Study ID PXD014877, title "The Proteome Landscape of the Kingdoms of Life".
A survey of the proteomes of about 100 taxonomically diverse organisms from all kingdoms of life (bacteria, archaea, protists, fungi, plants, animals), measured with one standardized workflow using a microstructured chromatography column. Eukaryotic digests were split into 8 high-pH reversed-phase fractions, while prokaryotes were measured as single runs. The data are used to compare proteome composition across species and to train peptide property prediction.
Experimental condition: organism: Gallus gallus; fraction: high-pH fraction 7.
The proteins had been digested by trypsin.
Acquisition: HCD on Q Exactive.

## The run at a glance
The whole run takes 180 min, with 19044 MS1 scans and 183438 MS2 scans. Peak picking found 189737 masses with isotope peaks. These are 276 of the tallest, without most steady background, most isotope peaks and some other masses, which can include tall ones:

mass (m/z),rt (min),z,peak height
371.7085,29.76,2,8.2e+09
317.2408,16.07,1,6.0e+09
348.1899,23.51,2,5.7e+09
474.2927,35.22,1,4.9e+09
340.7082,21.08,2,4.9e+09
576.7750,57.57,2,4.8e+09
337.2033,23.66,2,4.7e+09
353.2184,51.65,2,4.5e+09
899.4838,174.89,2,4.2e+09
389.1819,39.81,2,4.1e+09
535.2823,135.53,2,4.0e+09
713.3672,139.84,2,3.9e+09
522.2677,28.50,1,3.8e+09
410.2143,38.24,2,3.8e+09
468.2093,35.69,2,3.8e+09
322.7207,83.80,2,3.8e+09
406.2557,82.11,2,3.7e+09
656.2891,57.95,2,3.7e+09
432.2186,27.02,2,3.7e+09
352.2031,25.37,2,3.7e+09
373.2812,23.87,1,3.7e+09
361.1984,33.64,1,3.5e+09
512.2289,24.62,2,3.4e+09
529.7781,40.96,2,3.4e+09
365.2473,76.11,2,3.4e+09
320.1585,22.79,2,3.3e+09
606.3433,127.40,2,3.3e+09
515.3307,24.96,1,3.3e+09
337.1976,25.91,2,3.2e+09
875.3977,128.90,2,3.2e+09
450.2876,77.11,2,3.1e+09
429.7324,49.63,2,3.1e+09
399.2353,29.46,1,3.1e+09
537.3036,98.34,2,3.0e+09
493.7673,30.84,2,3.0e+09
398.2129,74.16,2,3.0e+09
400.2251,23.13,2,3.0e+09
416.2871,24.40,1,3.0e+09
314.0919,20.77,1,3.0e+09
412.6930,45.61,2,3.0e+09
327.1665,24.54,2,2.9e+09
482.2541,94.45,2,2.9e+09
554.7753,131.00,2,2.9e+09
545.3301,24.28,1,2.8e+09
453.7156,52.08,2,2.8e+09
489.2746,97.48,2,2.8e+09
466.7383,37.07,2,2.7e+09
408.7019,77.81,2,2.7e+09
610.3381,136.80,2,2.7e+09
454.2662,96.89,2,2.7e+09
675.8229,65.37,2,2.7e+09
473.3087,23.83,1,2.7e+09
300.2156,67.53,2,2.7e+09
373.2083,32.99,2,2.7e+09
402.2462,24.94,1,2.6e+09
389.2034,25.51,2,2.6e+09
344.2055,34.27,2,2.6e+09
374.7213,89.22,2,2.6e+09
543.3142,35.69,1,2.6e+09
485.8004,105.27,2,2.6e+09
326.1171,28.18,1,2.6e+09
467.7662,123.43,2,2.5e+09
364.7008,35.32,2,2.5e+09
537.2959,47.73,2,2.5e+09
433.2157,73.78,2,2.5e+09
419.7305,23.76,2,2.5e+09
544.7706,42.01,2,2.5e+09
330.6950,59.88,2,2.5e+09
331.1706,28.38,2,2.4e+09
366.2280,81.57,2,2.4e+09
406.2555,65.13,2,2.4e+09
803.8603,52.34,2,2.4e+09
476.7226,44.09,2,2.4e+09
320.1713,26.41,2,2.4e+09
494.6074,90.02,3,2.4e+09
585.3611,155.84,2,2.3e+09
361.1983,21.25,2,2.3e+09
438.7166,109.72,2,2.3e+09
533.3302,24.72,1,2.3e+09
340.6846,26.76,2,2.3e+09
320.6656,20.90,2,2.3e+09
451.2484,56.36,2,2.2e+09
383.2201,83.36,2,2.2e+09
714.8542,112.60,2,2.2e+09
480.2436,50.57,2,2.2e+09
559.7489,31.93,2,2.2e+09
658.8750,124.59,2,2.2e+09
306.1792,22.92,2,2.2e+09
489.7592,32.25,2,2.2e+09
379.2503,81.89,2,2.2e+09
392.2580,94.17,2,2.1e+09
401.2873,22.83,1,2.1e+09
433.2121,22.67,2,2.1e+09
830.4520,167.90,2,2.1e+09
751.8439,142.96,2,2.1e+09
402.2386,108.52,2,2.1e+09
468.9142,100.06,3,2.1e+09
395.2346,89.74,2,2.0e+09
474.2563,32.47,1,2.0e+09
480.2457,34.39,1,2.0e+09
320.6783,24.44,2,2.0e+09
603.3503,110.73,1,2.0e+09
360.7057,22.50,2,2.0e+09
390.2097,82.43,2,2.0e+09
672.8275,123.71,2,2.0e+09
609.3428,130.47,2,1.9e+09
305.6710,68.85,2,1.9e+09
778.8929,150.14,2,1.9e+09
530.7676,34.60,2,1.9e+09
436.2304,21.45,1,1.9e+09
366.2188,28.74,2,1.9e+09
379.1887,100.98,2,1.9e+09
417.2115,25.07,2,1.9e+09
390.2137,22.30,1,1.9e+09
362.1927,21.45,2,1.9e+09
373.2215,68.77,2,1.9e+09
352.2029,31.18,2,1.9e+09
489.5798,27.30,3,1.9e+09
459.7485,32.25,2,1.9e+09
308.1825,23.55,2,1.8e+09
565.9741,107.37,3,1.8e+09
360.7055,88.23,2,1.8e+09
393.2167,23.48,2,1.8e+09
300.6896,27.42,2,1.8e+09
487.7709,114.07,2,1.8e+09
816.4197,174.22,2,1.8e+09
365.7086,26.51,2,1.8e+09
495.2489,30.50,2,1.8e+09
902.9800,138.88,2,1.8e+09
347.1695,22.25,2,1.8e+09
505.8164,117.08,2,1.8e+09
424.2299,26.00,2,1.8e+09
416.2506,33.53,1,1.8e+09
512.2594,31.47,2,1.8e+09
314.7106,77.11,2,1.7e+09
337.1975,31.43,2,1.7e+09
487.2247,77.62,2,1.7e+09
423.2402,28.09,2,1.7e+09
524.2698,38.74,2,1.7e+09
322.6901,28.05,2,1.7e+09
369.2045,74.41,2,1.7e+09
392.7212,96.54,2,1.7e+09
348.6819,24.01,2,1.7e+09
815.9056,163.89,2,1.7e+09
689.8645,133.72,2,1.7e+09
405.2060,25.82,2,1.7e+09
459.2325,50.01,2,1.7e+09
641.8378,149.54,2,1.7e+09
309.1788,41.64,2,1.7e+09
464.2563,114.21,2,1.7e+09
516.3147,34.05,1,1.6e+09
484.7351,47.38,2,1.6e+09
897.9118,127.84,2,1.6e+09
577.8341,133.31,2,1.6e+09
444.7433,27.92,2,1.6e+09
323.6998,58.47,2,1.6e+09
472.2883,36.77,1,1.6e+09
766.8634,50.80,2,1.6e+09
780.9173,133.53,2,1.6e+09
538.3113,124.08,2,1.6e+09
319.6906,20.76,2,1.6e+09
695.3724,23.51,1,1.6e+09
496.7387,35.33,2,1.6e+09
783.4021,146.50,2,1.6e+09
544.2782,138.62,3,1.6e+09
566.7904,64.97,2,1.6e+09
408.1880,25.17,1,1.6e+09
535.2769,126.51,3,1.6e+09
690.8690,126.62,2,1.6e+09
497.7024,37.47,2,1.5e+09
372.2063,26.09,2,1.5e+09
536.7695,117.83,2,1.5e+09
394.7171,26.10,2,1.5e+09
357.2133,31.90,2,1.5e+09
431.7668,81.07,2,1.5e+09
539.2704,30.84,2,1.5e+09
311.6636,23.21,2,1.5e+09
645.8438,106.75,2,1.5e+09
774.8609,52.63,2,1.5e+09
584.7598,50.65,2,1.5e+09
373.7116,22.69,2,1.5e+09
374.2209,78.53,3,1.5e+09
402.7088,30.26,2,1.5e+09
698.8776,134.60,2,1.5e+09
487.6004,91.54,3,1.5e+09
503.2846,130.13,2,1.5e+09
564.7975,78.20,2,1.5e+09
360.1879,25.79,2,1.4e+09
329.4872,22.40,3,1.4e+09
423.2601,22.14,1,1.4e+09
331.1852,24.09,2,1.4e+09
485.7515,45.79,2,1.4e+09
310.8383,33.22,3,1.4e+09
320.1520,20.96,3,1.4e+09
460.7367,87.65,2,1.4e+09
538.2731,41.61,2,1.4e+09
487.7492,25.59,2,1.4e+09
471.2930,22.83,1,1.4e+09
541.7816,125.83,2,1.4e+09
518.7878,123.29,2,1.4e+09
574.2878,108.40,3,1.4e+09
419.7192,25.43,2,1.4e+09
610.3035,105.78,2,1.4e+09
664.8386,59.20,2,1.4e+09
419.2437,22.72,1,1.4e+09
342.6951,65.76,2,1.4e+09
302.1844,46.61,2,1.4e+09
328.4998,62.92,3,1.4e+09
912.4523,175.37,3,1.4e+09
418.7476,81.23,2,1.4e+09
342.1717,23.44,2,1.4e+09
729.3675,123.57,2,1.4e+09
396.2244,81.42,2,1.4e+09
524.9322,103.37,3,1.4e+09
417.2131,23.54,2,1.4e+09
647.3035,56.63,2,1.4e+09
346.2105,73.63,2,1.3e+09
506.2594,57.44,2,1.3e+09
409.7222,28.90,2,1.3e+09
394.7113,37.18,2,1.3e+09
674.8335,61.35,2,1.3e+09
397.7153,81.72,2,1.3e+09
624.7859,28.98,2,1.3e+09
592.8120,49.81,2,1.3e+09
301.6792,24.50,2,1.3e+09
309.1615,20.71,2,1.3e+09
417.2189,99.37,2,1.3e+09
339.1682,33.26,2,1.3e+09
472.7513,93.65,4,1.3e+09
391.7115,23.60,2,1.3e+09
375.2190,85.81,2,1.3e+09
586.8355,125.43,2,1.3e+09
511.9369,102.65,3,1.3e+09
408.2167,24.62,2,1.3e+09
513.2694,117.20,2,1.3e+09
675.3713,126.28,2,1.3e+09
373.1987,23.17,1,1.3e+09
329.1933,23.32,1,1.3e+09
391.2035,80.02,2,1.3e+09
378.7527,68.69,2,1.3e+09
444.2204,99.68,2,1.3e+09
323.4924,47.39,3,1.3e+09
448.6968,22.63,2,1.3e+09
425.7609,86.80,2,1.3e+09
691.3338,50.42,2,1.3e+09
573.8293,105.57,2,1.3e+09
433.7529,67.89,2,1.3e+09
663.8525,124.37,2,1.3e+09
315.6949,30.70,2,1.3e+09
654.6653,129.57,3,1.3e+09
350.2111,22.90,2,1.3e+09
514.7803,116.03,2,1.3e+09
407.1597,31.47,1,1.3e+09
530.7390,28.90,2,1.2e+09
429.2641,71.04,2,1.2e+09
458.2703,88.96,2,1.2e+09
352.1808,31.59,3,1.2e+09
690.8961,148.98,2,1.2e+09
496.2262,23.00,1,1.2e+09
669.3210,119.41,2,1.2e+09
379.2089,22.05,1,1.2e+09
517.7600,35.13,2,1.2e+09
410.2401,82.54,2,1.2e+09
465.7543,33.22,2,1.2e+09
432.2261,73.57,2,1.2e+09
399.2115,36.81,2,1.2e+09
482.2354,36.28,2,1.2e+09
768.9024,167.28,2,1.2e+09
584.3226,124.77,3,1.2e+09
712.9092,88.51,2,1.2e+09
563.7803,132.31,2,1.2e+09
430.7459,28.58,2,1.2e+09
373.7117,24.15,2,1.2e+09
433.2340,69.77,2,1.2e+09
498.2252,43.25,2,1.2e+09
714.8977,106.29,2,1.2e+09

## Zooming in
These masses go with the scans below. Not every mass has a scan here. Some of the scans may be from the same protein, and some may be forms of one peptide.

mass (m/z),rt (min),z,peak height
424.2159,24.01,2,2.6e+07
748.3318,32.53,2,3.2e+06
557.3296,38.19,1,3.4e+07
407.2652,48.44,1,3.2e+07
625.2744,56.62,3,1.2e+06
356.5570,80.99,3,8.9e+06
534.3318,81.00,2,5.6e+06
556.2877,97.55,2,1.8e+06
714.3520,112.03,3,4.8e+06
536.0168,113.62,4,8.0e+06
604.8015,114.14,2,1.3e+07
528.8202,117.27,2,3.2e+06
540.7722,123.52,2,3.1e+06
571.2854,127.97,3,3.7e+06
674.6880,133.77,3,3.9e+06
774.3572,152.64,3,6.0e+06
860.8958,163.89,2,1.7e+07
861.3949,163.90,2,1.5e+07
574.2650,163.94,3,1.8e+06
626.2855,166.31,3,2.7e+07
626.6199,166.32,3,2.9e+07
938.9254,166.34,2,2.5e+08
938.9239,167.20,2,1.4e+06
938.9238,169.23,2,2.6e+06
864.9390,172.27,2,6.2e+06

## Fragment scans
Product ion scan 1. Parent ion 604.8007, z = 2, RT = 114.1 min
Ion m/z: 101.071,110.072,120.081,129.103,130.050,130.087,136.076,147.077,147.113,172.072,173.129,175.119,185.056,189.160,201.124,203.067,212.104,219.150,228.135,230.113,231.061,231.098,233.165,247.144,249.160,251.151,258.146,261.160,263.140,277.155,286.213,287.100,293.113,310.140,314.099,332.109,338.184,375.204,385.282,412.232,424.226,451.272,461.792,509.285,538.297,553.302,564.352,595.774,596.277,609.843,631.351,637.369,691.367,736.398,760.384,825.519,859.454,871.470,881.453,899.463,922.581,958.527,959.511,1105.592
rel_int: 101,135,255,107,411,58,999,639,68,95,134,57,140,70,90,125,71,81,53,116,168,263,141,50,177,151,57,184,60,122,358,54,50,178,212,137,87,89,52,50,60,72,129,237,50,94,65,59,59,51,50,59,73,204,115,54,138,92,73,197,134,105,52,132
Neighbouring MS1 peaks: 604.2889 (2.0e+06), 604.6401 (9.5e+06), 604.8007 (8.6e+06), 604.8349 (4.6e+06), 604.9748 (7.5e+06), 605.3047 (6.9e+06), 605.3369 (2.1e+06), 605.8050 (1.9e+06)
Best match: LHSLLGDYYQ
Estimated confidence: 99%
Lower-ranked matches: nothing close
Protein: Eukaryotic translation initiation factor 3 subunit L (EIF3L, Q5F428)
Fragment matches: 147.077 y1, 310.140 y2, 251.151 b2, 338.184 b3, 564.352 b5, 736.398 b7, 899.463 b8, 130.050 y1-NH3, 293.113 y2-NH3, 881.453 b8-H2O, 871.470 a8, 101.071 imm Q, 110.072 imm H, 136.076 imm Y

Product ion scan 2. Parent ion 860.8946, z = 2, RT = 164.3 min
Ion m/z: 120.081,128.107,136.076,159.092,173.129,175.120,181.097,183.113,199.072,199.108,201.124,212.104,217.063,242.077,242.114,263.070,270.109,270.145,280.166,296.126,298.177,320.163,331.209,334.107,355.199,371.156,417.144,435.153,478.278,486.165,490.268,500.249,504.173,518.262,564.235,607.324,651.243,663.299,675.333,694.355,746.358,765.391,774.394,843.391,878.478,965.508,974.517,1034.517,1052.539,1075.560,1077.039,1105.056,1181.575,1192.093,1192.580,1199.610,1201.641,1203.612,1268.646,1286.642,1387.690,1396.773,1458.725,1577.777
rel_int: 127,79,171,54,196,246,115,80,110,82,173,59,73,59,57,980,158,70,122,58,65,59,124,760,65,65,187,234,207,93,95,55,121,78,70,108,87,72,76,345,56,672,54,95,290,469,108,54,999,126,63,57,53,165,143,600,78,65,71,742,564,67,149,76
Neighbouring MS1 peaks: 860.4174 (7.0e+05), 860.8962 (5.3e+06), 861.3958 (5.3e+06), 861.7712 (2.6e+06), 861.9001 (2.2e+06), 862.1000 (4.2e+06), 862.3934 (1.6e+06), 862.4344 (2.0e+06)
Best match: M[Oxidation]DATSFSSIASEFGVR
Estimated confidence: 99%
Lower-ranked matches: nothing close
Protein: Protein disulfide-isomerase TMX3 (TMX3, A0A8V0X9Y3)
Fragment matches: 175.120 y1, 331.209 y3, 478.278 y4, 607.324 y5, 694.355 y6, 765.391 y7, 878.478 y8, 965.508 y9, 1052.539 y10, 1199.610 y11, 1286.642 y12, 1387.690 y13, 1458.725 y14, 263.070 b2, 334.107 b3, 435.153 b4, 518.262 y10-NH3²⁺, 199.072 b2-CH4SO, 270.109 b3-CH4SO, 371.156 b4-CH4SO, 417.144 b4-H2O, 504.173 b5-H2O, 651.243 b6-H2O, 120.081 imm F
Likely interfering peptide: VTSSGPLINHGMWQTISVEELER (3+), giving 201.124 b2, 675.333 y5, 974.517 y8, 1075.560 y9, 1577.777 y13

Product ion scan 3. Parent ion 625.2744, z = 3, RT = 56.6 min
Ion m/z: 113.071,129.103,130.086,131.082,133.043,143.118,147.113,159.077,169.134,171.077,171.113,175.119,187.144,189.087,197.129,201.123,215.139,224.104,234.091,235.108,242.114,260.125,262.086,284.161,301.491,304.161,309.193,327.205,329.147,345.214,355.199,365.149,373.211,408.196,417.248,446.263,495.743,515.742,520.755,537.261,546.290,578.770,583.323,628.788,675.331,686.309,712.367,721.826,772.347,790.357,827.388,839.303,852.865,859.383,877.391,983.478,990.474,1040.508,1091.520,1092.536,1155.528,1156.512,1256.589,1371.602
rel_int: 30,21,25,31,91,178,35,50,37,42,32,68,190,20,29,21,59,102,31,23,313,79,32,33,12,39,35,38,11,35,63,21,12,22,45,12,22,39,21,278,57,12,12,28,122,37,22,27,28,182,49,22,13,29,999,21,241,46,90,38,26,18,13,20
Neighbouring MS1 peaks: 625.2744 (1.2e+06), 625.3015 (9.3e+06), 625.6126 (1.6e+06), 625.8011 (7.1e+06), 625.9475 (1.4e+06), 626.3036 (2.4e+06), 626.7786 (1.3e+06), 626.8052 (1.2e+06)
Best match: GIC[Carbamidomethyl]TADTDGGVDEHEAVK
Estimated confidence: 90%
Lower-ranked matches: nothing close
Protein: Protein disulfide-isomerase TMX3 (TMX3, A0A8V0X9Y3)
Fragment matches: 147.113 y1, 446.263 y4, 583.323 y5, 712.367 y6, 827.388 y7, 983.478 y9, 1040.508 y10, 520.755 y10²⁺, 1155.528 y11, 1256.589 y12, 628.788 y12²⁺, 1371.602 y13, 686.309 y13²⁺, 721.826 y14²⁺, 772.347 y15²⁺, 171.113 b2, 129.103 y1-H2O, 130.086 y1-NH3, 143.118 a2, 133.043 imm C(cam)

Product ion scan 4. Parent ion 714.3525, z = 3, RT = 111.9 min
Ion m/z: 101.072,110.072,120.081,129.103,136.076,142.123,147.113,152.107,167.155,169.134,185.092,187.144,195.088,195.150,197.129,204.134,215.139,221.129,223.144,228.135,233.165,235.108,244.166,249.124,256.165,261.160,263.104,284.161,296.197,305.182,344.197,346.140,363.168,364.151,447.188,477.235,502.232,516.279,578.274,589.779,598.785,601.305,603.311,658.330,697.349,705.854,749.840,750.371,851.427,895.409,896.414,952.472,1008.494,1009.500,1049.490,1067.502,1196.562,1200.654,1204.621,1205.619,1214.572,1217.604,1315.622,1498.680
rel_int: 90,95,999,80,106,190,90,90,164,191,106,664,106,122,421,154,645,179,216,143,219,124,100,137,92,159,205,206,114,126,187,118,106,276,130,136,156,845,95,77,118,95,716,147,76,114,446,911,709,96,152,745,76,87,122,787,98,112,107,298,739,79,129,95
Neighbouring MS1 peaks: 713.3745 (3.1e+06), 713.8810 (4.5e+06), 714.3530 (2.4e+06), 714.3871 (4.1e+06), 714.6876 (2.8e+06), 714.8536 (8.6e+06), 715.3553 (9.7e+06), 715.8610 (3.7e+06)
Best match: FLSPVVPN[Deamidated]YDNVHPNYHK
Estimated confidence: 25%
Lower-ranked matches: FLSPVVPNYDN[Deamidated]VHPNYHK (15%)
These differ only in where the modification sits.
Protein: Eukaryotic translation initiation factor 3 subunit L (EIF3L, Q5F428), if the peptide is right
Fragment matches for the first candidate: 147.113 y1, 658.330 y5, 1008.494 y8, 1498.680 y12, 749.840 y12²⁺, 261.160 b2, 129.103 y1-H2O, 233.165 a2, 110.072 imm H, 120.081 imm F, 136.076 imm Y, 1009.500 y8 M+1

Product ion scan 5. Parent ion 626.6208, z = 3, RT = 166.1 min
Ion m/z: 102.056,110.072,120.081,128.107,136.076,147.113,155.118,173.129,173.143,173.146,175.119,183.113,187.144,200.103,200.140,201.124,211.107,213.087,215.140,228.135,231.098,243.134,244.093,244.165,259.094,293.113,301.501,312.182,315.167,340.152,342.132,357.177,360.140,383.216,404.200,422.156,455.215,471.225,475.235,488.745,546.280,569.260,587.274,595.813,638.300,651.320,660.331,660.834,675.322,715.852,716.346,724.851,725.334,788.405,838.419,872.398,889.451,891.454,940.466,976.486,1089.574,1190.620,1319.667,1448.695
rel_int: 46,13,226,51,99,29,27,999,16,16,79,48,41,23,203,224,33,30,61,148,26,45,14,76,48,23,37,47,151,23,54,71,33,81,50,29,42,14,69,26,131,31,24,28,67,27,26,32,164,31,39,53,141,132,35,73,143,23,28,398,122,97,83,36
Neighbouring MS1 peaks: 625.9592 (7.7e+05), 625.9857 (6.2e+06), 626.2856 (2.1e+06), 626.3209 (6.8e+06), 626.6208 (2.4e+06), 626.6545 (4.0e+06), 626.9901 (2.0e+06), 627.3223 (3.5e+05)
Best match: GDAQVYEELFSYAC[Carbamidomethyl]PK isolated at M+1
Estimated confidence: 99%
Lower-ranked matches: nothing close
Protein: Eukaryotic translation initiation factor 3 subunit L (EIF3L, Q5F428)
Fragment matches: 147.113 y1, 244.165 y2, 404.200 y3, 475.235 y4, 638.300 y5, 725.334 y6, 872.398 y7, 244.093 b3, 471.225 b5, 102.056 imm E, 120.081 imm F, 136.076 imm Y

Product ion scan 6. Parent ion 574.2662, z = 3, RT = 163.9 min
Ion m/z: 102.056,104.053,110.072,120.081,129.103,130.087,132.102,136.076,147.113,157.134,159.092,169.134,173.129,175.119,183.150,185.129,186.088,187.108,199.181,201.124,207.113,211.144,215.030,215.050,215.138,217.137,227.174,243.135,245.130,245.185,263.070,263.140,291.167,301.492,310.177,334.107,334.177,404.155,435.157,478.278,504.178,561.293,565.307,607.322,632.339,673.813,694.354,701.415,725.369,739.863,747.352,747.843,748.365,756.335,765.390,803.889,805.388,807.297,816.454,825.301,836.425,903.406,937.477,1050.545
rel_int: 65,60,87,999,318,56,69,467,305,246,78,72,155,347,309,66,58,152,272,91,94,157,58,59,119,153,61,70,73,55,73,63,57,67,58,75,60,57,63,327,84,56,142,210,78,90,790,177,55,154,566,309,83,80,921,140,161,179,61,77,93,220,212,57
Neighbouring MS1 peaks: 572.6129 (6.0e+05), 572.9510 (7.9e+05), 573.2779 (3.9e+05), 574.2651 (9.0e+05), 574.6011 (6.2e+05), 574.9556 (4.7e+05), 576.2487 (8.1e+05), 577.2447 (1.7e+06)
Same neutral mass as scan 2, in a different charge state and at about the same time. Recurring here: that scan's b2, b3, b4, y1, y4, y5, y6 and y7.
Best match: M[Oxidation]DATSFSSIASEFGVR
Estimated confidence: 99%
Lower-ranked matches: nothing close
Protein: Protein disulfide-isomerase TMX3 (TMX3, A0A8V0X9Y3)
Fragment matches: 175.119 y1, 478.278 y4, 607.322 y5, 694.354 y6, 765.390 y7, 263.070 b2, 334.107 b3, 435.157 b4, 748.365 y7-NH3, 504.178 b5-H2O, 102.056 imm E, 104.053 imm M, 120.081 imm F

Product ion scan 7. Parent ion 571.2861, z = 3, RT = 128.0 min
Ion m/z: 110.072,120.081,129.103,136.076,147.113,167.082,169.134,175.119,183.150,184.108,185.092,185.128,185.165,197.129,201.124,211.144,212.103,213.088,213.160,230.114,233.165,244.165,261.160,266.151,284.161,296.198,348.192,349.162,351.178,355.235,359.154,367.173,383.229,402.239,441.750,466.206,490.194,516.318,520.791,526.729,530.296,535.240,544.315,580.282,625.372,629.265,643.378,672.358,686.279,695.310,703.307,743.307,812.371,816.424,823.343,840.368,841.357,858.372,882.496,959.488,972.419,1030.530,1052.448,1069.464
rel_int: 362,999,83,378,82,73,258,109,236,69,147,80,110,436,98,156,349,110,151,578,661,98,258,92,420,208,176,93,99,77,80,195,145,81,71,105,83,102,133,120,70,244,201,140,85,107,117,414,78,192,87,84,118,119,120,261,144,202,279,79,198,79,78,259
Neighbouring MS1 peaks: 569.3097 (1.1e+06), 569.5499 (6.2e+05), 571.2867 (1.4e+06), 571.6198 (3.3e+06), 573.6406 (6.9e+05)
Best match: FLSPVVPNYDNVHPN
Estimated confidence: 99%
Lower-ranked matches: nothing close
Protein: Eukaryotic translation initiation factor 3 subunit L (EIF3L, Q5F428)
Fragment matches: 230.114 y2, 367.173 y3, 580.282 y5, 695.310 y6, 858.372 y7, 972.419 y8, 1069.464 y9, 535.240 y9²⁺, 261.160 b2, 348.192 b3, 544.315 b5, 643.378 b6, 212.103 y2-H2O, 213.088 y2-NH3, 349.162 y3-H2O, 840.368 y7-H2O, 841.357 y7-NH3, 1052.448 y9-NH3, 526.729 y9-NH3²⁺, 625.372 b6-H2O, 233.165 a2, 516.318 a5, 167.082 internal SP-H2O, 169.134 internal PV-CO, 185.092 internal SP, 197.129 internal PV, 201.124 internal LS, 266.151 internal SPV-H2O, 284.161 internal SPV, 296.198 internal PVV, 351.178 internal NVH, 383.229 internal SPVV, 466.206 internal DNVH, 490.194 internal PNYD, 703.307 internal PNYDNV, 110.072 imm H, 120.081 imm F, 136.076 imm Y

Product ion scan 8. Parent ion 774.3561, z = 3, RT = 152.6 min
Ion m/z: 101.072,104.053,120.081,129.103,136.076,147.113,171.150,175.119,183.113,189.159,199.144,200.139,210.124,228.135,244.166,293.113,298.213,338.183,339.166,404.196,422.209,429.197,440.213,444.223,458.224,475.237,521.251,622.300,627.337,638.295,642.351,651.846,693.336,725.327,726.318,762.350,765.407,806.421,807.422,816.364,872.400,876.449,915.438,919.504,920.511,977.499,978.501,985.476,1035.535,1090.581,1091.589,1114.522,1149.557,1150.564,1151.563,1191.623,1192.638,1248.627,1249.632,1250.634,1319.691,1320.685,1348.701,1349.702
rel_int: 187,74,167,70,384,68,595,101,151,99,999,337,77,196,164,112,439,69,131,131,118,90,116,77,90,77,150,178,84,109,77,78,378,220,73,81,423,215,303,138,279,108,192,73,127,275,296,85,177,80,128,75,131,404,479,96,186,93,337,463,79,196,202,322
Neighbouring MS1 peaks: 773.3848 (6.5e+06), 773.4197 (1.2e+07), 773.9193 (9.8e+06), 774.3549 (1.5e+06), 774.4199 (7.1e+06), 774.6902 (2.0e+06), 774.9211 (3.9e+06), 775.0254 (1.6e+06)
Best match: MQK[Carbamidomethyl]GDAQVYEELFSYAC[Carbamidomethyl]PK
Estimated confidence: 55%
Lower-ranked matches: [Carbamidomethyl]-MQKGDAQVYEELFSYAC[Carbamidomethyl]PK (15%)
These differ only in where the modification sits.
Protein: Eukaryotic translation initiation factor 3 subunit L (EIF3L, Q5F428), if the peptide is right
Fragment matches for the first candidate: 147.113 y1, 244.166 y2, 404.196 y3, 475.237 y4, 638.295 y5, 725.327 y6, 872.400 y7, 985.476 y8, 1114.522 y9, 816.364 b7, 915.438 b8, 458.224 b8²⁺, 129.103 y1-H2O, 101.072 imm Q, 104.053 imm M, 120.081 imm F, 136.076 imm Y

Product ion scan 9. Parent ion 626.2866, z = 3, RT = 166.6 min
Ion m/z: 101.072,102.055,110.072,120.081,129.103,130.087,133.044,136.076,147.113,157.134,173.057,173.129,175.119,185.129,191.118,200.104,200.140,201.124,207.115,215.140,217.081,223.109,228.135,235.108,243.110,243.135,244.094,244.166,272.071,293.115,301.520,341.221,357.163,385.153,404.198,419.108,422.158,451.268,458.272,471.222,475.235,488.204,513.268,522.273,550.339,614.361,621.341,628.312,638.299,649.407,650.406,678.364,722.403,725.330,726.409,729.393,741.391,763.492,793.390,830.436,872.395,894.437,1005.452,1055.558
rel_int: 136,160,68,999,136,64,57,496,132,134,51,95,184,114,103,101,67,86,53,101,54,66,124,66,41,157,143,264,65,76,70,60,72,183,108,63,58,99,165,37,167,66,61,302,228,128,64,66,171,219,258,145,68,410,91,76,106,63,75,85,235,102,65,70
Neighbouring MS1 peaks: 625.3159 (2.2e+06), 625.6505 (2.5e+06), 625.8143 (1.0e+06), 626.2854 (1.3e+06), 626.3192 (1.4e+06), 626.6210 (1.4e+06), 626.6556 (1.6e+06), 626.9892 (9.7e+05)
Best match: GDAQVYEELFSYAC[Carbamidomethyl]PK
Estimated confidence: 99%
Lower-ranked matches: nothing close
Protein: Eukaryotic translation initiation factor 3 subunit L (EIF3L, Q5F428)
Fragment matches: 147.113 y1, 244.166 y2, 404.198 y3, 475.235 y4, 638.299 y5, 725.330 y6, 872.395 y7, 173.057 b2, 244.094 b3, 471.222 b5, 1005.452 b9, 129.103 y1-H2O, 130.087 y1-NH3, 422.158 internal YEE, 101.072 imm Q, 102.055 imm E, 120.081 imm F, 133.044 imm C(cam), 136.076 imm Y

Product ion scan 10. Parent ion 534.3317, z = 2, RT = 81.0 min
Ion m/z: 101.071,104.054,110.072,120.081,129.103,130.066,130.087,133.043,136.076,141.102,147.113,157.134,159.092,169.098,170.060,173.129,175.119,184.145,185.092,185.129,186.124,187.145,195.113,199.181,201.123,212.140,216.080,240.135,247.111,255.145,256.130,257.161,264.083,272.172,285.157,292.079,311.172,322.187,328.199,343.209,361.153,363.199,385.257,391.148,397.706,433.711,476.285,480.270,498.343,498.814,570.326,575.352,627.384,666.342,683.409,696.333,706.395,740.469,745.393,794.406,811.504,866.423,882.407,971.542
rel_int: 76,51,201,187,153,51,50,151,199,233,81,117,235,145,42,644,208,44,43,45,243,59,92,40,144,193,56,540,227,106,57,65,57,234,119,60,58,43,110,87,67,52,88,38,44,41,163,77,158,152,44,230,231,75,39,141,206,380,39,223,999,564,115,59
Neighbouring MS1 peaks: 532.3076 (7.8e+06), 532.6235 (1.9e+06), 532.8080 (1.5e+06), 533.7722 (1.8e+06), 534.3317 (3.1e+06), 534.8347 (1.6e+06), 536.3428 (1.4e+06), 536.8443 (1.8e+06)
Best match: QKALELLPR
Estimated confidence: 99%
Lower-ranked matches: nothing close
Protein: Protein kinase domain-containing protein (A0A8D1WE13, Sus scrofa)
Fragment matches: 175.119 y1, 272.172 y2, 385.257 y3, 498.343 y4, 627.384 y5, 740.469 y6, 811.504 y7, 257.161 b2, 328.199 b3, 570.326 b5, 683.409 b6, 255.145 y2-NH3, 240.135 b2-NH3, 311.172 b3-NH3, 212.140 b4-H2O²⁺, 101.071 a1

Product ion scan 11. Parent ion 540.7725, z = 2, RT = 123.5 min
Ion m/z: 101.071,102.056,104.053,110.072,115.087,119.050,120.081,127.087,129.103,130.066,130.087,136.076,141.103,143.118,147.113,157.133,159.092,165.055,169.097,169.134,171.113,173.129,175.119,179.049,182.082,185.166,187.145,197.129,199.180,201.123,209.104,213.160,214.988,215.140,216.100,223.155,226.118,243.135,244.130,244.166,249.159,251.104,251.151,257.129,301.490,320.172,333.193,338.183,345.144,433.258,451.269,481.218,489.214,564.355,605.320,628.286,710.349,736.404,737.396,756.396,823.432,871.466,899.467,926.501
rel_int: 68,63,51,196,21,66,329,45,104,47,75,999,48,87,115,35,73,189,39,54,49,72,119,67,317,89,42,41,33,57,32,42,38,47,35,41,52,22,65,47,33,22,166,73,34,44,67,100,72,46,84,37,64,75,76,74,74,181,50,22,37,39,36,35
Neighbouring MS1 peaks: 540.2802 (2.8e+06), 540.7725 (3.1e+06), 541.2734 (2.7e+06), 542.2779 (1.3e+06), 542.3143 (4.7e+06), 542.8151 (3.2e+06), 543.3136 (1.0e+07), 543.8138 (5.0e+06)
Compared with scan 1, this peptide measures about 128.06 Da lighter. The peaks in common include scan 1's b2, b3, b5, b7 and b8. Shifted by that mass: scan 1's y2 to 182.082 (y1 here).
Best match: LHSLLGDYY
Estimated confidence: 99%
Lower-ranked matches: nothing close
Protein: Eukaryotic translation initiation factor 3 subunit L (EIF3L, Q5F428)
Fragment matches: 182.082 y1, 345.144 y2, 251.151 b2, 338.183 b3, 451.269 b4, 564.355 b5, 736.404 b7, 899.467 b8, 320.172 b3-H2O, 433.258 b4-H2O, 223.155 a2, 871.466 a8, 143.118 internal LG-CO, 171.113 internal LG, 173.129 internal SL-CO, 201.123 internal SL, 110.072 imm H, 136.076 imm Y

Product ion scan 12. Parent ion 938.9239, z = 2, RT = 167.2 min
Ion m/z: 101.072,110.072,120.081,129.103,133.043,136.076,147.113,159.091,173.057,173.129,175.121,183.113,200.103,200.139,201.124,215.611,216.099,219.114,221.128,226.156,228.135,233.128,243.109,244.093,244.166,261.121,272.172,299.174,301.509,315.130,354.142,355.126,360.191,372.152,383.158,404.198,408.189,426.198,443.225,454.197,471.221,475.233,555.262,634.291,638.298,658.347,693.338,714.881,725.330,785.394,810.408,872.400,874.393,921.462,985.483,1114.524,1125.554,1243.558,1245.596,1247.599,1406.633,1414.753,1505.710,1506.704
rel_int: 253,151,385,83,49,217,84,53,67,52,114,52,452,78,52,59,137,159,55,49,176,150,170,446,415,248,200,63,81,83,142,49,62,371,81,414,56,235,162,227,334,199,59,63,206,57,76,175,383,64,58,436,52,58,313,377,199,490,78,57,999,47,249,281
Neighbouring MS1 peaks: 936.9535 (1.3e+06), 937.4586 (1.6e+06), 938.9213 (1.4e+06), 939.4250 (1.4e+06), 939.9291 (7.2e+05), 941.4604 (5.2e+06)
The same neutral mass as scan 9, in a different charge state. The peaks in common include that scan's b5, y1, y2, y3, y4, y5, y6 and y7.
Best match: GDAQVYEELFSYAC[Carbamidomethyl]PK
Estimated confidence: 99%
Lower-ranked matches: nothing close
Protein: Eukaryotic translation initiation factor 3 subunit L (EIF3L, Q5F428)
Fragment matches: 147.113 y1, 244.166 y2, 404.198 y3, 475.233 y4, 638.298 y5, 725.330 y6, 872.400 y7, 985.483 y8, 1114.524 y9, 1243.558 y10, 1406.633 y11, 1505.710 y12, 173.057 b2, 244.093 b3, 372.152 b4, 471.221 b5, 634.291 b6, 129.103 y1-H2O, 226.156 y2-H2O, 354.142 b4-H2O, 355.126 b4-NH3, 454.197 b5-NH3, 216.099 a3, 443.225 a5, 200.103 internal AQ, 200.139 internal QV-CO, 228.135 internal QV, 299.174 internal AQV, 315.130 internal DAQ, 101.072 imm Q, 120.081 imm F, 133.043 imm C(cam), 136.076 imm Y, 1506.704 y12 M+1

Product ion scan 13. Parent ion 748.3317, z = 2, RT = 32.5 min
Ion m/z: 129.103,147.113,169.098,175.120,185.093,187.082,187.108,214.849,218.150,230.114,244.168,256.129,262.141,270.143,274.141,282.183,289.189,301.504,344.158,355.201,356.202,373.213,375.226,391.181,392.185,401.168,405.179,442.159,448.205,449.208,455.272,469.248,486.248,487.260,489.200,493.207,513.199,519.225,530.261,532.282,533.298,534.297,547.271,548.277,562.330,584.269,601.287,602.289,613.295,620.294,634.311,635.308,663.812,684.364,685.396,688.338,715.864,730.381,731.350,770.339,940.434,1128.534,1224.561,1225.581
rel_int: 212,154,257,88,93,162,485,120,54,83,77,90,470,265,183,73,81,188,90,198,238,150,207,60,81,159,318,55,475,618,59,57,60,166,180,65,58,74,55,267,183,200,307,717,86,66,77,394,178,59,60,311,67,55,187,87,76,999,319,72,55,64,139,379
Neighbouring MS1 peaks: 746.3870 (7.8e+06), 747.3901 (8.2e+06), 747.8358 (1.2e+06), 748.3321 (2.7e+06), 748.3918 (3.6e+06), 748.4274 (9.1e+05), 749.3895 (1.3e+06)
Best match: no peptide assigned

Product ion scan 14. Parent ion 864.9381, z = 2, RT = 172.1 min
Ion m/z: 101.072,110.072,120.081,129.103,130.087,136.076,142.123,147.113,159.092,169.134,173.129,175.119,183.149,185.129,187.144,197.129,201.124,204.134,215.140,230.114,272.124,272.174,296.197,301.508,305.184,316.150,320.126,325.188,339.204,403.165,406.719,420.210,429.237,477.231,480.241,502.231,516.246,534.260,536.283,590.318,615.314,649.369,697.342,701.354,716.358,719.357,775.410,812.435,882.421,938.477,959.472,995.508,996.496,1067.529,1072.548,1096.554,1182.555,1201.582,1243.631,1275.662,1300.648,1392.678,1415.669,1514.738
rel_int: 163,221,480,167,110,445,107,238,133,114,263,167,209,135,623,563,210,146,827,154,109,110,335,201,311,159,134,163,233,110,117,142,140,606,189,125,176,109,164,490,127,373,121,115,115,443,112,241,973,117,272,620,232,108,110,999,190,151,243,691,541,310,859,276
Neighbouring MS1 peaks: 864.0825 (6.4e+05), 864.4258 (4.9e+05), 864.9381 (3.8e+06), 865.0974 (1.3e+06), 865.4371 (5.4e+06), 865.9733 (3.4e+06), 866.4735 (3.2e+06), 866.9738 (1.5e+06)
Best match: LTVDGFTLYELGDTGK
Estimated confidence: 99%
Lower-ranked matches: nothing close
Protein: Protein disulfide-isomerase TMX3 (TMX3, A0A8V0X9Y3)
Fragment matches: 147.113 y1, 204.134 y2, 305.184 y3, 420.210 y4, 477.231 y5, 590.318 y6, 719.357 y7, 882.421 y8, 995.508 y9, 1096.554 y10, 1243.631 y11, 1300.648 y12, 1415.669 y13, 1514.738 y14, 215.140 b2, 429.237 b4, 129.103 y1-H2O, 130.087 y1-NH3, 701.354 y7-H2O, 197.129 b2-H2O, 296.197 b3-H2O, 615.314 b6-H2O, 716.358 b7-H2O, 187.144 a2, 173.129 internal TV-CO, 201.124 internal TV, 272.124 internal VDG, 316.150 internal TVD, 320.126 internal DGF, 120.081 imm F, 136.076 imm Y

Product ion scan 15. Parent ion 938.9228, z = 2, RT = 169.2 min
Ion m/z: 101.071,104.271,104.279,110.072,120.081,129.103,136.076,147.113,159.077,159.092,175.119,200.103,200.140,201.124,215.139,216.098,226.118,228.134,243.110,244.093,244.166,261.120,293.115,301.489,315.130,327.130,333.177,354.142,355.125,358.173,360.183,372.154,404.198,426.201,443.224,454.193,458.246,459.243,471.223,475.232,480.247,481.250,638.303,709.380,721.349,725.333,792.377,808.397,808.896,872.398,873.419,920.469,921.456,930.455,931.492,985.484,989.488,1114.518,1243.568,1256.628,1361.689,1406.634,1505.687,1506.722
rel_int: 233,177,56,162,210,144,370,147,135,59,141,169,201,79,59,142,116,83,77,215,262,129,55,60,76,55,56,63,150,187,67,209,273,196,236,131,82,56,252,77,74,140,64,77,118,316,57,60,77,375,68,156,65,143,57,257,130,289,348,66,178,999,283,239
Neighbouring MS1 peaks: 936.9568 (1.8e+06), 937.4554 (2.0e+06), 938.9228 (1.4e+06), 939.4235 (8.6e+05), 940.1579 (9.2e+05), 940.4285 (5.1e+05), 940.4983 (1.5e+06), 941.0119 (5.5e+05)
The same precursor as scan 12, but 2 min later. Recurring here: scan 12's y5, y6, y7, y8, y9, y10, y11 and y12.
Best match: GDAQVYEELFSYAC[Carbamidomethyl]PK
Estimated confidence: 99%
Lower-ranked matches: nothing close
Protein: Eukaryotic translation initiation factor 3 subunit L (EIF3L, Q5F428)
Fragment matches: 147.113 y1, 244.166 y2, 404.198 y3, 475.232 y4, 638.303 y5, 725.333 y6, 872.398 y7, 985.484 y8, 1114.518 y9, 1243.568 y10, 1406.634 y11, 1505.687 y12, 244.093 b3, 372.154 b4, 471.223 b5, 129.103 y1-H2O, 354.142 b4-H2O, 355.125 b4-NH3, 454.193 b5-NH3, 216.098 a3, 443.224 a5, 200.103 internal AQ, 200.140 internal QV-CO, 228.134 internal QV, 293.115 internal YE, 315.130 internal DAQ, 101.071 imm Q, 120.081 imm F, 136.076 imm Y

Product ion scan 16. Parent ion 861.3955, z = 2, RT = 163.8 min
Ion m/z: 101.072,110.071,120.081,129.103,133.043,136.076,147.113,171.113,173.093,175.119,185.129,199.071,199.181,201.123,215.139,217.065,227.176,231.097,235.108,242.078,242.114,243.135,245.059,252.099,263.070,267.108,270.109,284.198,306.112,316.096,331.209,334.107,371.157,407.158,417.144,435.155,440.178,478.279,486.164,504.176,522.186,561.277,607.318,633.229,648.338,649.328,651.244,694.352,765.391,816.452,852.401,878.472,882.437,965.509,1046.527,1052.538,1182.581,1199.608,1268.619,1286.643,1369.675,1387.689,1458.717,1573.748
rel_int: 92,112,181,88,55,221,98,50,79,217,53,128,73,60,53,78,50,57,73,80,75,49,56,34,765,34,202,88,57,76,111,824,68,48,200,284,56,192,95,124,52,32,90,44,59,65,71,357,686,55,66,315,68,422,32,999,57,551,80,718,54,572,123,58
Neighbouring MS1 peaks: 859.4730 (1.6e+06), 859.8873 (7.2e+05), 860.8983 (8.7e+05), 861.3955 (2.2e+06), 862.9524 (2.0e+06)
Best match: M[Oxidation]DATSFSSIASEFGVR isolated at M+1
Estimated confidence: 99%
Lower-ranked matches: nothing close
Protein: Protein disulfide-isomerase TMX3 (TMX3, A0A8V0X9Y3)
Fragment matches: 175.119 y1, 331.209 y3, 478.279 y4, 607.318 y5, 694.352 y6, 765.391 y7, 878.472 y8, 965.509 y9, 1052.538 y10, 1199.608 y11, 1286.643 y12, 1387.689 y13, 1458.717 y14, 1573.748 y15, 263.070 b2, 334.107 b3, 435.155 b4, 522.186 b5, 1182.581 y11-NH3, 1268.619 y12-H2O, 1369.675 y13-H2O, 199.071 b2-CH4SO, 245.059 b2-H2O, 270.109 b3-CH4SO, 316.096 b3-H2O, 371.157 b4-CH4SO, 417.144 b4-H2O, 504.176 b5-H2O, 651.244 b6-H2O, 306.112 a3, 407.158 a4, 173.093 internal AT, 185.129 internal IA, 201.123 internal SI, 235.108 internal SF, 120.081 imm F

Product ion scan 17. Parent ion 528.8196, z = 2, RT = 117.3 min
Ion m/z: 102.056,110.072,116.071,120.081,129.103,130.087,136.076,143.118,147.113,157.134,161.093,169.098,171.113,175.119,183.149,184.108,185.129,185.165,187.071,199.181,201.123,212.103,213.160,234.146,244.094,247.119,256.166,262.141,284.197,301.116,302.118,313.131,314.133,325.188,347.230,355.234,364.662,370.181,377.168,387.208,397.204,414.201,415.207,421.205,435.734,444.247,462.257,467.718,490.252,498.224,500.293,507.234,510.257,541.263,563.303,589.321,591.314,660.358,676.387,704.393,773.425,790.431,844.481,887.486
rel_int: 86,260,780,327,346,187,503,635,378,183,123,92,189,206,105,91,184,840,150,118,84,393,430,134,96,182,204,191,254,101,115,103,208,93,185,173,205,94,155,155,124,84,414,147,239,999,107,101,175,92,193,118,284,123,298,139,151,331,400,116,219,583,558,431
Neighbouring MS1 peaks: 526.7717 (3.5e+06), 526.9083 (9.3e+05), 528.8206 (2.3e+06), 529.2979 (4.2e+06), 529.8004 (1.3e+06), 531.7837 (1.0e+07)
Best match: LVAIAVIDDK
Estimated confidence: 99%
Lower-ranked matches: nothing close
Protein: Protein disulfide-isomerase TMX3 (TMX3, A0A8V0X9Y3)
Fragment matches: 147.113 y1, 262.141 y2, 377.168 y3, 490.252 y4, 589.321 y5, 660.358 y6, 844.481 y8, 213.160 b2, 284.197 b3, 129.103 y1-H2O, 130.087 y1-NH3, 185.165 a2, 256.166 internal AIA, 355.234 internal VAIA

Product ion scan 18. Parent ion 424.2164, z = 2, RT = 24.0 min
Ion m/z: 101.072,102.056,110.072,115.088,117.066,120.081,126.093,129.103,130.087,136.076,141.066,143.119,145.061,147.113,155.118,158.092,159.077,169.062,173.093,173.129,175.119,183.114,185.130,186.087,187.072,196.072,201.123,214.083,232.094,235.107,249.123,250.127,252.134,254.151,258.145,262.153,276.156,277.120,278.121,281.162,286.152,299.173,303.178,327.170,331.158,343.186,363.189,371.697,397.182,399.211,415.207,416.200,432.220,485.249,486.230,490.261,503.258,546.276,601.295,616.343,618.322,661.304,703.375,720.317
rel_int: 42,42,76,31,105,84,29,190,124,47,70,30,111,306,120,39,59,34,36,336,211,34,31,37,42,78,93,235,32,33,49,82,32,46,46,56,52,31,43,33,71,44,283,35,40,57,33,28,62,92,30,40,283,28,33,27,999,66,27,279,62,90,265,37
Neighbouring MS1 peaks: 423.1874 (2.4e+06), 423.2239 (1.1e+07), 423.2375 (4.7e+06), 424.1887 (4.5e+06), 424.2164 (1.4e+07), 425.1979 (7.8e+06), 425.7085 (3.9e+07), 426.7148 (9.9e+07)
Best match: GSSLAEQR
Estimated confidence: 95%
Lower-ranked matches: nothing close
Protein: Target of myb1 like 2 membrane trafficking protein (TOM1L2, A0A3Q2TXR5)
Fragment matches: 175.119 y1, 303.178 y2, 432.220 y3, 503.258 y4, 252.134 y4²⁺, 616.343 y5, 703.375 y6, 145.061 b2, 232.094 b3, 158.092 y1-NH3, 286.152 y2-NH3, 485.249 y4-H2O, 486.230 y4-NH3, 343.186 y6-H2O²⁺, 214.083 b3-H2O, 327.170 b4-H2O, 117.066 a2, 173.129 internal SL-CO, 183.114 internal SL-H2O, 185.130 internal LA, 201.123 internal SL, 101.072 imm Q, 102.056 imm E

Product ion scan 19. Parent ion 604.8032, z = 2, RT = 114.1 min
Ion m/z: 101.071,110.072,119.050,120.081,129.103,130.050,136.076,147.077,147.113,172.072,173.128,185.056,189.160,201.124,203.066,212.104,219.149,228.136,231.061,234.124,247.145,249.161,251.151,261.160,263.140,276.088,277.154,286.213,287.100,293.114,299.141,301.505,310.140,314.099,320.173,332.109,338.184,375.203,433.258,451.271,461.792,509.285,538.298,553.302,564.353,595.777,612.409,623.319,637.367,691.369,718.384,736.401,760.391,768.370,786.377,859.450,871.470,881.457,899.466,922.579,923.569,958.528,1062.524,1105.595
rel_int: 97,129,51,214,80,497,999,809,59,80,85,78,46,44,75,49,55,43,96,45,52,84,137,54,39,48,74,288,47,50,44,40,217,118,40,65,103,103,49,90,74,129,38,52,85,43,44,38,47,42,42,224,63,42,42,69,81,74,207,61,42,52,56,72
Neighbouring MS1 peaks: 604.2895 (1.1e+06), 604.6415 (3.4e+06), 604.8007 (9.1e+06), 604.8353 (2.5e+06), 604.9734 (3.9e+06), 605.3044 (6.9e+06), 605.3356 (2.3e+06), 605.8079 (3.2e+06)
Same precursor as scan 1 and at about the same time. Shared peaks include scan 1's b2, b3, b5, b7, b8, y1 and y2.
Best match: LHSLLGDYYQ
Estimated confidence: 99%
Lower-ranked matches: nothing close
Protein: Eukaryotic translation initiation factor 3 subunit L (EIF3L, Q5F428)
Fragment matches: 147.077 y1, 310.140 y2, 251.151 b2, 338.184 b3, 451.271 b4, 564.353 b5, 736.401 b7, 899.466 b8, 1062.524 b9, 130.050 y1-NH3, 293.114 y2-NH3, 320.173 b3-H2O, 433.258 b4-H2O, 718.384 b7-H2O, 881.457 b8-H2O, 871.470 a8, 173.128 internal SL-CO, 201.124 internal SL, 101.071 imm Q, 110.072 imm H, 136.076 imm Y

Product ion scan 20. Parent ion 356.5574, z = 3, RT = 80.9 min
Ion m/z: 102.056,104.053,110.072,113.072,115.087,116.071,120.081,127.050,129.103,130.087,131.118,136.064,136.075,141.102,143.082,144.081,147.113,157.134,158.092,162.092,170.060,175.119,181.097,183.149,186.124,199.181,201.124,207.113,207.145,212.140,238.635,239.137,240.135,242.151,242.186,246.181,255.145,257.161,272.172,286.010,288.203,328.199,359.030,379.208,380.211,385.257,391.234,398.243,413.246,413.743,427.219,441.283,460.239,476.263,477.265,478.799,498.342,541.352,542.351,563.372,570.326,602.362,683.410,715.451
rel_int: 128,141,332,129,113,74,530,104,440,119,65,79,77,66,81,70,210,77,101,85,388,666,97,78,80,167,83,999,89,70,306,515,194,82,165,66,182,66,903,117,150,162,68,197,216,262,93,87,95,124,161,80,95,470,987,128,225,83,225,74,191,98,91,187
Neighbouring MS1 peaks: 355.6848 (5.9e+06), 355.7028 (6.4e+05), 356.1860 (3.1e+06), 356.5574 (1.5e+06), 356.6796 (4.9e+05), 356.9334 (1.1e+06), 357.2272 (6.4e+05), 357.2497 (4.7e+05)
The same neutral mass as scan 10, at another charge and at about the same time. The peaks in common include that scan's b2, b3, b5, b6, y1, y2, y3 and y4.
Best match: QKALELLPR
Estimated confidence: 99%
Lower-ranked matches: nothing close
Protein: Protein kinase domain-containing protein (A0A8D1WE13, Sus scrofa)
Fragment matches: 175.119 y1, 272.172 y2, 385.257 y3, 498.342 y4, 257.161 b2, 328.199 b3, 441.283 b4, 570.326 b5, 683.410 b6, 158.092 y1-NH3, 255.145 y2-NH3, 240.135 b2-NH3, 212.140 b4-H2O²⁺, 102.056 imm E

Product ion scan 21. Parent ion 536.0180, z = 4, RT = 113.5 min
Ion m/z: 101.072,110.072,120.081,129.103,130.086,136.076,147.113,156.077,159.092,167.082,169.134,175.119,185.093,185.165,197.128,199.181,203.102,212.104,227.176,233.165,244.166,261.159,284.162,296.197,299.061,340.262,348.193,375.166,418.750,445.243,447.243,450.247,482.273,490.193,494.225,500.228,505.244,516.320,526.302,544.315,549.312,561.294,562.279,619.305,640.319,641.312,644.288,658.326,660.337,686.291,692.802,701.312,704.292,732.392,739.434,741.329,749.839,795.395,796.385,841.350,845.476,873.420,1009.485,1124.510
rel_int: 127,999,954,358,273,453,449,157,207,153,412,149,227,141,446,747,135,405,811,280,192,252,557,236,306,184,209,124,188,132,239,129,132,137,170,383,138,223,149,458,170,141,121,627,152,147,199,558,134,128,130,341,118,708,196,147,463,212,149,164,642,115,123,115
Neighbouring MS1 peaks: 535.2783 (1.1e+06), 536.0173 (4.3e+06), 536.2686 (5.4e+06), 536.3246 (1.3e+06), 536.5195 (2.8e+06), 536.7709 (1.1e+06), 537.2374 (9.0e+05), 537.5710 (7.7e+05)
Relative to scan 7, the neutral mass is about 429.21 Da heavier. Recurring here: scan 7's b2, b3 and b5. Shifted by that mass, divided by the ion's charge: that scan's y5 to 1009.485 (y8 here), y6 to 1124.510 (y9 here), y9²⁺ to 749.839 (y12²⁺ here).
Best match: FLSPVVPNYDN[Deamidated]VHPNYHK
Estimated confidence: 95%
Lower-ranked matches: nothing close
Protein: Eukaryotic translation initiation factor 3 subunit L (EIF3L, Q5F428)
Fragment matches: 147.113 y1, 658.326 y5, 795.395 y6, 1009.485 y8, 505.244 y8²⁺, 1124.510 y9, 644.288 y10²⁺, 701.312 y11²⁺, 749.839 y12²⁺, 500.228 y12³⁺, 261.159 b2, 348.193 b3, 445.243 b4, 544.315 b5, 129.103 y1-H2O, 130.086 y1-NH3, 641.312 y5-NH3, 692.802 y11-NH3²⁺, 741.329 y12-NH3²⁺, 526.302 b5-H2O, 233.165 a2, 516.320 a5, 167.082 internal SP-H2O, 169.134 internal PV-CO, 185.093 internal SP, 197.128 internal PV, 212.104 internal PN, 284.162 internal SPV, 296.197 internal PVV, 375.166 internal PNY, 490.193 internal PNYD, 704.292 internal PNYDN[Deamidated]V, 110.072 imm H, 120.081 imm F, 136.076 imm Y

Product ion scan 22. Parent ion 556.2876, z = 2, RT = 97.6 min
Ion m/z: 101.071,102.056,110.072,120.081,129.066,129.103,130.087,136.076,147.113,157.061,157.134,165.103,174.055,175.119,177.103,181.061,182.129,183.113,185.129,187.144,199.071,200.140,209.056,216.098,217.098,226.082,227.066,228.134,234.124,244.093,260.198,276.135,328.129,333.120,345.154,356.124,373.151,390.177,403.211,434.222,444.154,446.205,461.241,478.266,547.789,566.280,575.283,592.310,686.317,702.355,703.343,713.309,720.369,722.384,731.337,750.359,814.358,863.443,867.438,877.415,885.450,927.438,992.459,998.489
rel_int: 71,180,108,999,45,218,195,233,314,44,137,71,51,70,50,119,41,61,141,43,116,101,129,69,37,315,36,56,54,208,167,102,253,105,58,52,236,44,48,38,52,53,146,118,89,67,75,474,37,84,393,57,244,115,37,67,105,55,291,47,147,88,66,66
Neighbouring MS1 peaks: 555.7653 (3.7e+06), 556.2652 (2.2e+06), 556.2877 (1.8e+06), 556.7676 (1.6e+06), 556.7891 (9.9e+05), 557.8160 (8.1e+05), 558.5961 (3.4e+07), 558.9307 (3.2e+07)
Best match: IALTM[Oxidation]YPMR
Estimated confidence: 90%
Lower-ranked matches: nothing close
Protein: Eukaryotic translation initiation factor 3 subunit L (EIF3L, Q5F428)
Fragment matches: 175.119 y1, 403.211 y3, 566.280 y4, 713.309 y5, 814.358 y6, 927.438 y7, 998.489 y8, 185.129 b2, 750.359 y6-CH4SO, 863.443 y7-CH4SO, 157.134 a2, 136.076 imm Y

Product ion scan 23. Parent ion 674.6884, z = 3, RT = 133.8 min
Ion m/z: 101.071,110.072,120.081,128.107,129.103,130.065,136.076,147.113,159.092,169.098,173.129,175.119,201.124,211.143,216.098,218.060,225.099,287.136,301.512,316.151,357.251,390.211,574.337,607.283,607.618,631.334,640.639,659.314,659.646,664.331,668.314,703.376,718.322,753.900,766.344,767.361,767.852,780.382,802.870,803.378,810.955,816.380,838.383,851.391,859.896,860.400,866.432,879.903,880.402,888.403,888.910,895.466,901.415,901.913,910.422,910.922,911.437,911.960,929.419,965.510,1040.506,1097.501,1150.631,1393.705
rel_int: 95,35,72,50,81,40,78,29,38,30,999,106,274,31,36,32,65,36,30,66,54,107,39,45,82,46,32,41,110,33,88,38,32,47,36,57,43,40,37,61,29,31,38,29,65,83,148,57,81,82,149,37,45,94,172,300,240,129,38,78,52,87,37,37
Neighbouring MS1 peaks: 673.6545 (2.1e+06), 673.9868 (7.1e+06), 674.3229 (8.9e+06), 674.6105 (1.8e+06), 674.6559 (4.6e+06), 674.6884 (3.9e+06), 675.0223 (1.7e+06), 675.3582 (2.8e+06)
Best match: TVSDLIDQK[Carbamidomethyl]VYELQASR
Estimated confidence: 85%
Lower-ranked matches: nothing close
Protein: Eukaryotic translation initiation factor 3 subunit L (EIF3L, Q5F428)
Fragment matches: 175.119 y1, 574.337 y5, 703.376 y6, 866.432 y7, 965.510 y8, 1150.631 y9, 1393.705 y11, 753.900 y12²⁺, 201.124 b2, 631.334 y10-NH3²⁺, 173.129 a2, 287.136 internal QAS, 316.151 internal SDL, 101.071 imm Q, 136.076 imm Y

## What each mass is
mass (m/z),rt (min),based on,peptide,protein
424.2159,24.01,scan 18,GSSLAEQR,TOM1L2
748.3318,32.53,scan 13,unknown,-
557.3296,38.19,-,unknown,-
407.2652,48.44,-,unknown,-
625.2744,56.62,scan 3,GIC[Carbamidomethyl]TADTDGGVDEHEAVK,TMX3
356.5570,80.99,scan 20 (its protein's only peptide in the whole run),QKALELLPR,Protein kinase domain-containing protein (A0A8D1WE13) (rests on one peptide)
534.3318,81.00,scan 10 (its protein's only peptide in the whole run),QKALELLPR,Protein kinase domain-containing protein (A0A8D1WE13) (rests on one peptide)
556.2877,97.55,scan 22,IALTM[Oxidation]YPMR,EIF3L
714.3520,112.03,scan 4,FLSPVVPN[Deamidated]YDNVHPNYHK (only a guess),"EIF3L, if the peptide is right"
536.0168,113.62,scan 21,FLSPVVPNYDN[Deamidated]VHPNYHK,EIF3L
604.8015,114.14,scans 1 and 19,LHSLLGDYYQ,EIF3L
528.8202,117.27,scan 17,LVAIAVIDDK,TMX3
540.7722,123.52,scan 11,LHSLLGDYY,EIF3L
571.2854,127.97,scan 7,FLSPVVPNYDNVHPN,EIF3L
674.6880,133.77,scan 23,TVSDLIDQK[Carbamidomethyl]VYELQASR,EIF3L
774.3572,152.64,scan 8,MQK[Carbamidomethyl]GDAQVYEELFSYAC[Carbamidomethyl]PK (uncertain),"EIF3L, if the peptide is right"
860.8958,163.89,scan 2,M[Oxidation]DATSFSSIASEFGVR,TMX3
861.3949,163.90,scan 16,M[Oxidation]DATSFSSIASEFGVR isolated at M+1,TMX3
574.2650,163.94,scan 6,M[Oxidation]DATSFSSIASEFGVR,TMX3
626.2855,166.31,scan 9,GDAQVYEELFSYAC[Carbamidomethyl]PK,EIF3L
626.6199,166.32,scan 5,GDAQVYEELFSYAC[Carbamidomethyl]PK isolated at M+1,EIF3L
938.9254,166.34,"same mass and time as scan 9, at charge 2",GDAQVYEELFSYAC[Carbamidomethyl]PK,EIF3L
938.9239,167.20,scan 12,GDAQVYEELFSYAC[Carbamidomethyl]PK,EIF3L
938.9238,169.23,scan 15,GDAQVYEELFSYAC[Carbamidomethyl]PK,EIF3L
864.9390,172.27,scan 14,LTVDGFTLYELGDTGK,TMX3

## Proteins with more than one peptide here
- Scans 1, 5, 7, 9, 11, 12, 15, 19, 21, 22 and 23: 7 peptides of Eukaryotic translation initiation factor 3 subunit L (EIF3L, Q5F428). These scans cover residues 62-78, 280-289, 373-381 and 404-437 of its 564 residues. Scans 4 and 8 may belong here too.
- Scans 2, 3, 6, 14, 16 and 17: 4 peptides of Protein disulfide-isomerase TMX3 (TMX3, A0A8V0X9Y3). These scans cover residues 105-120, 255-280 and 418-435 of its 478 residues.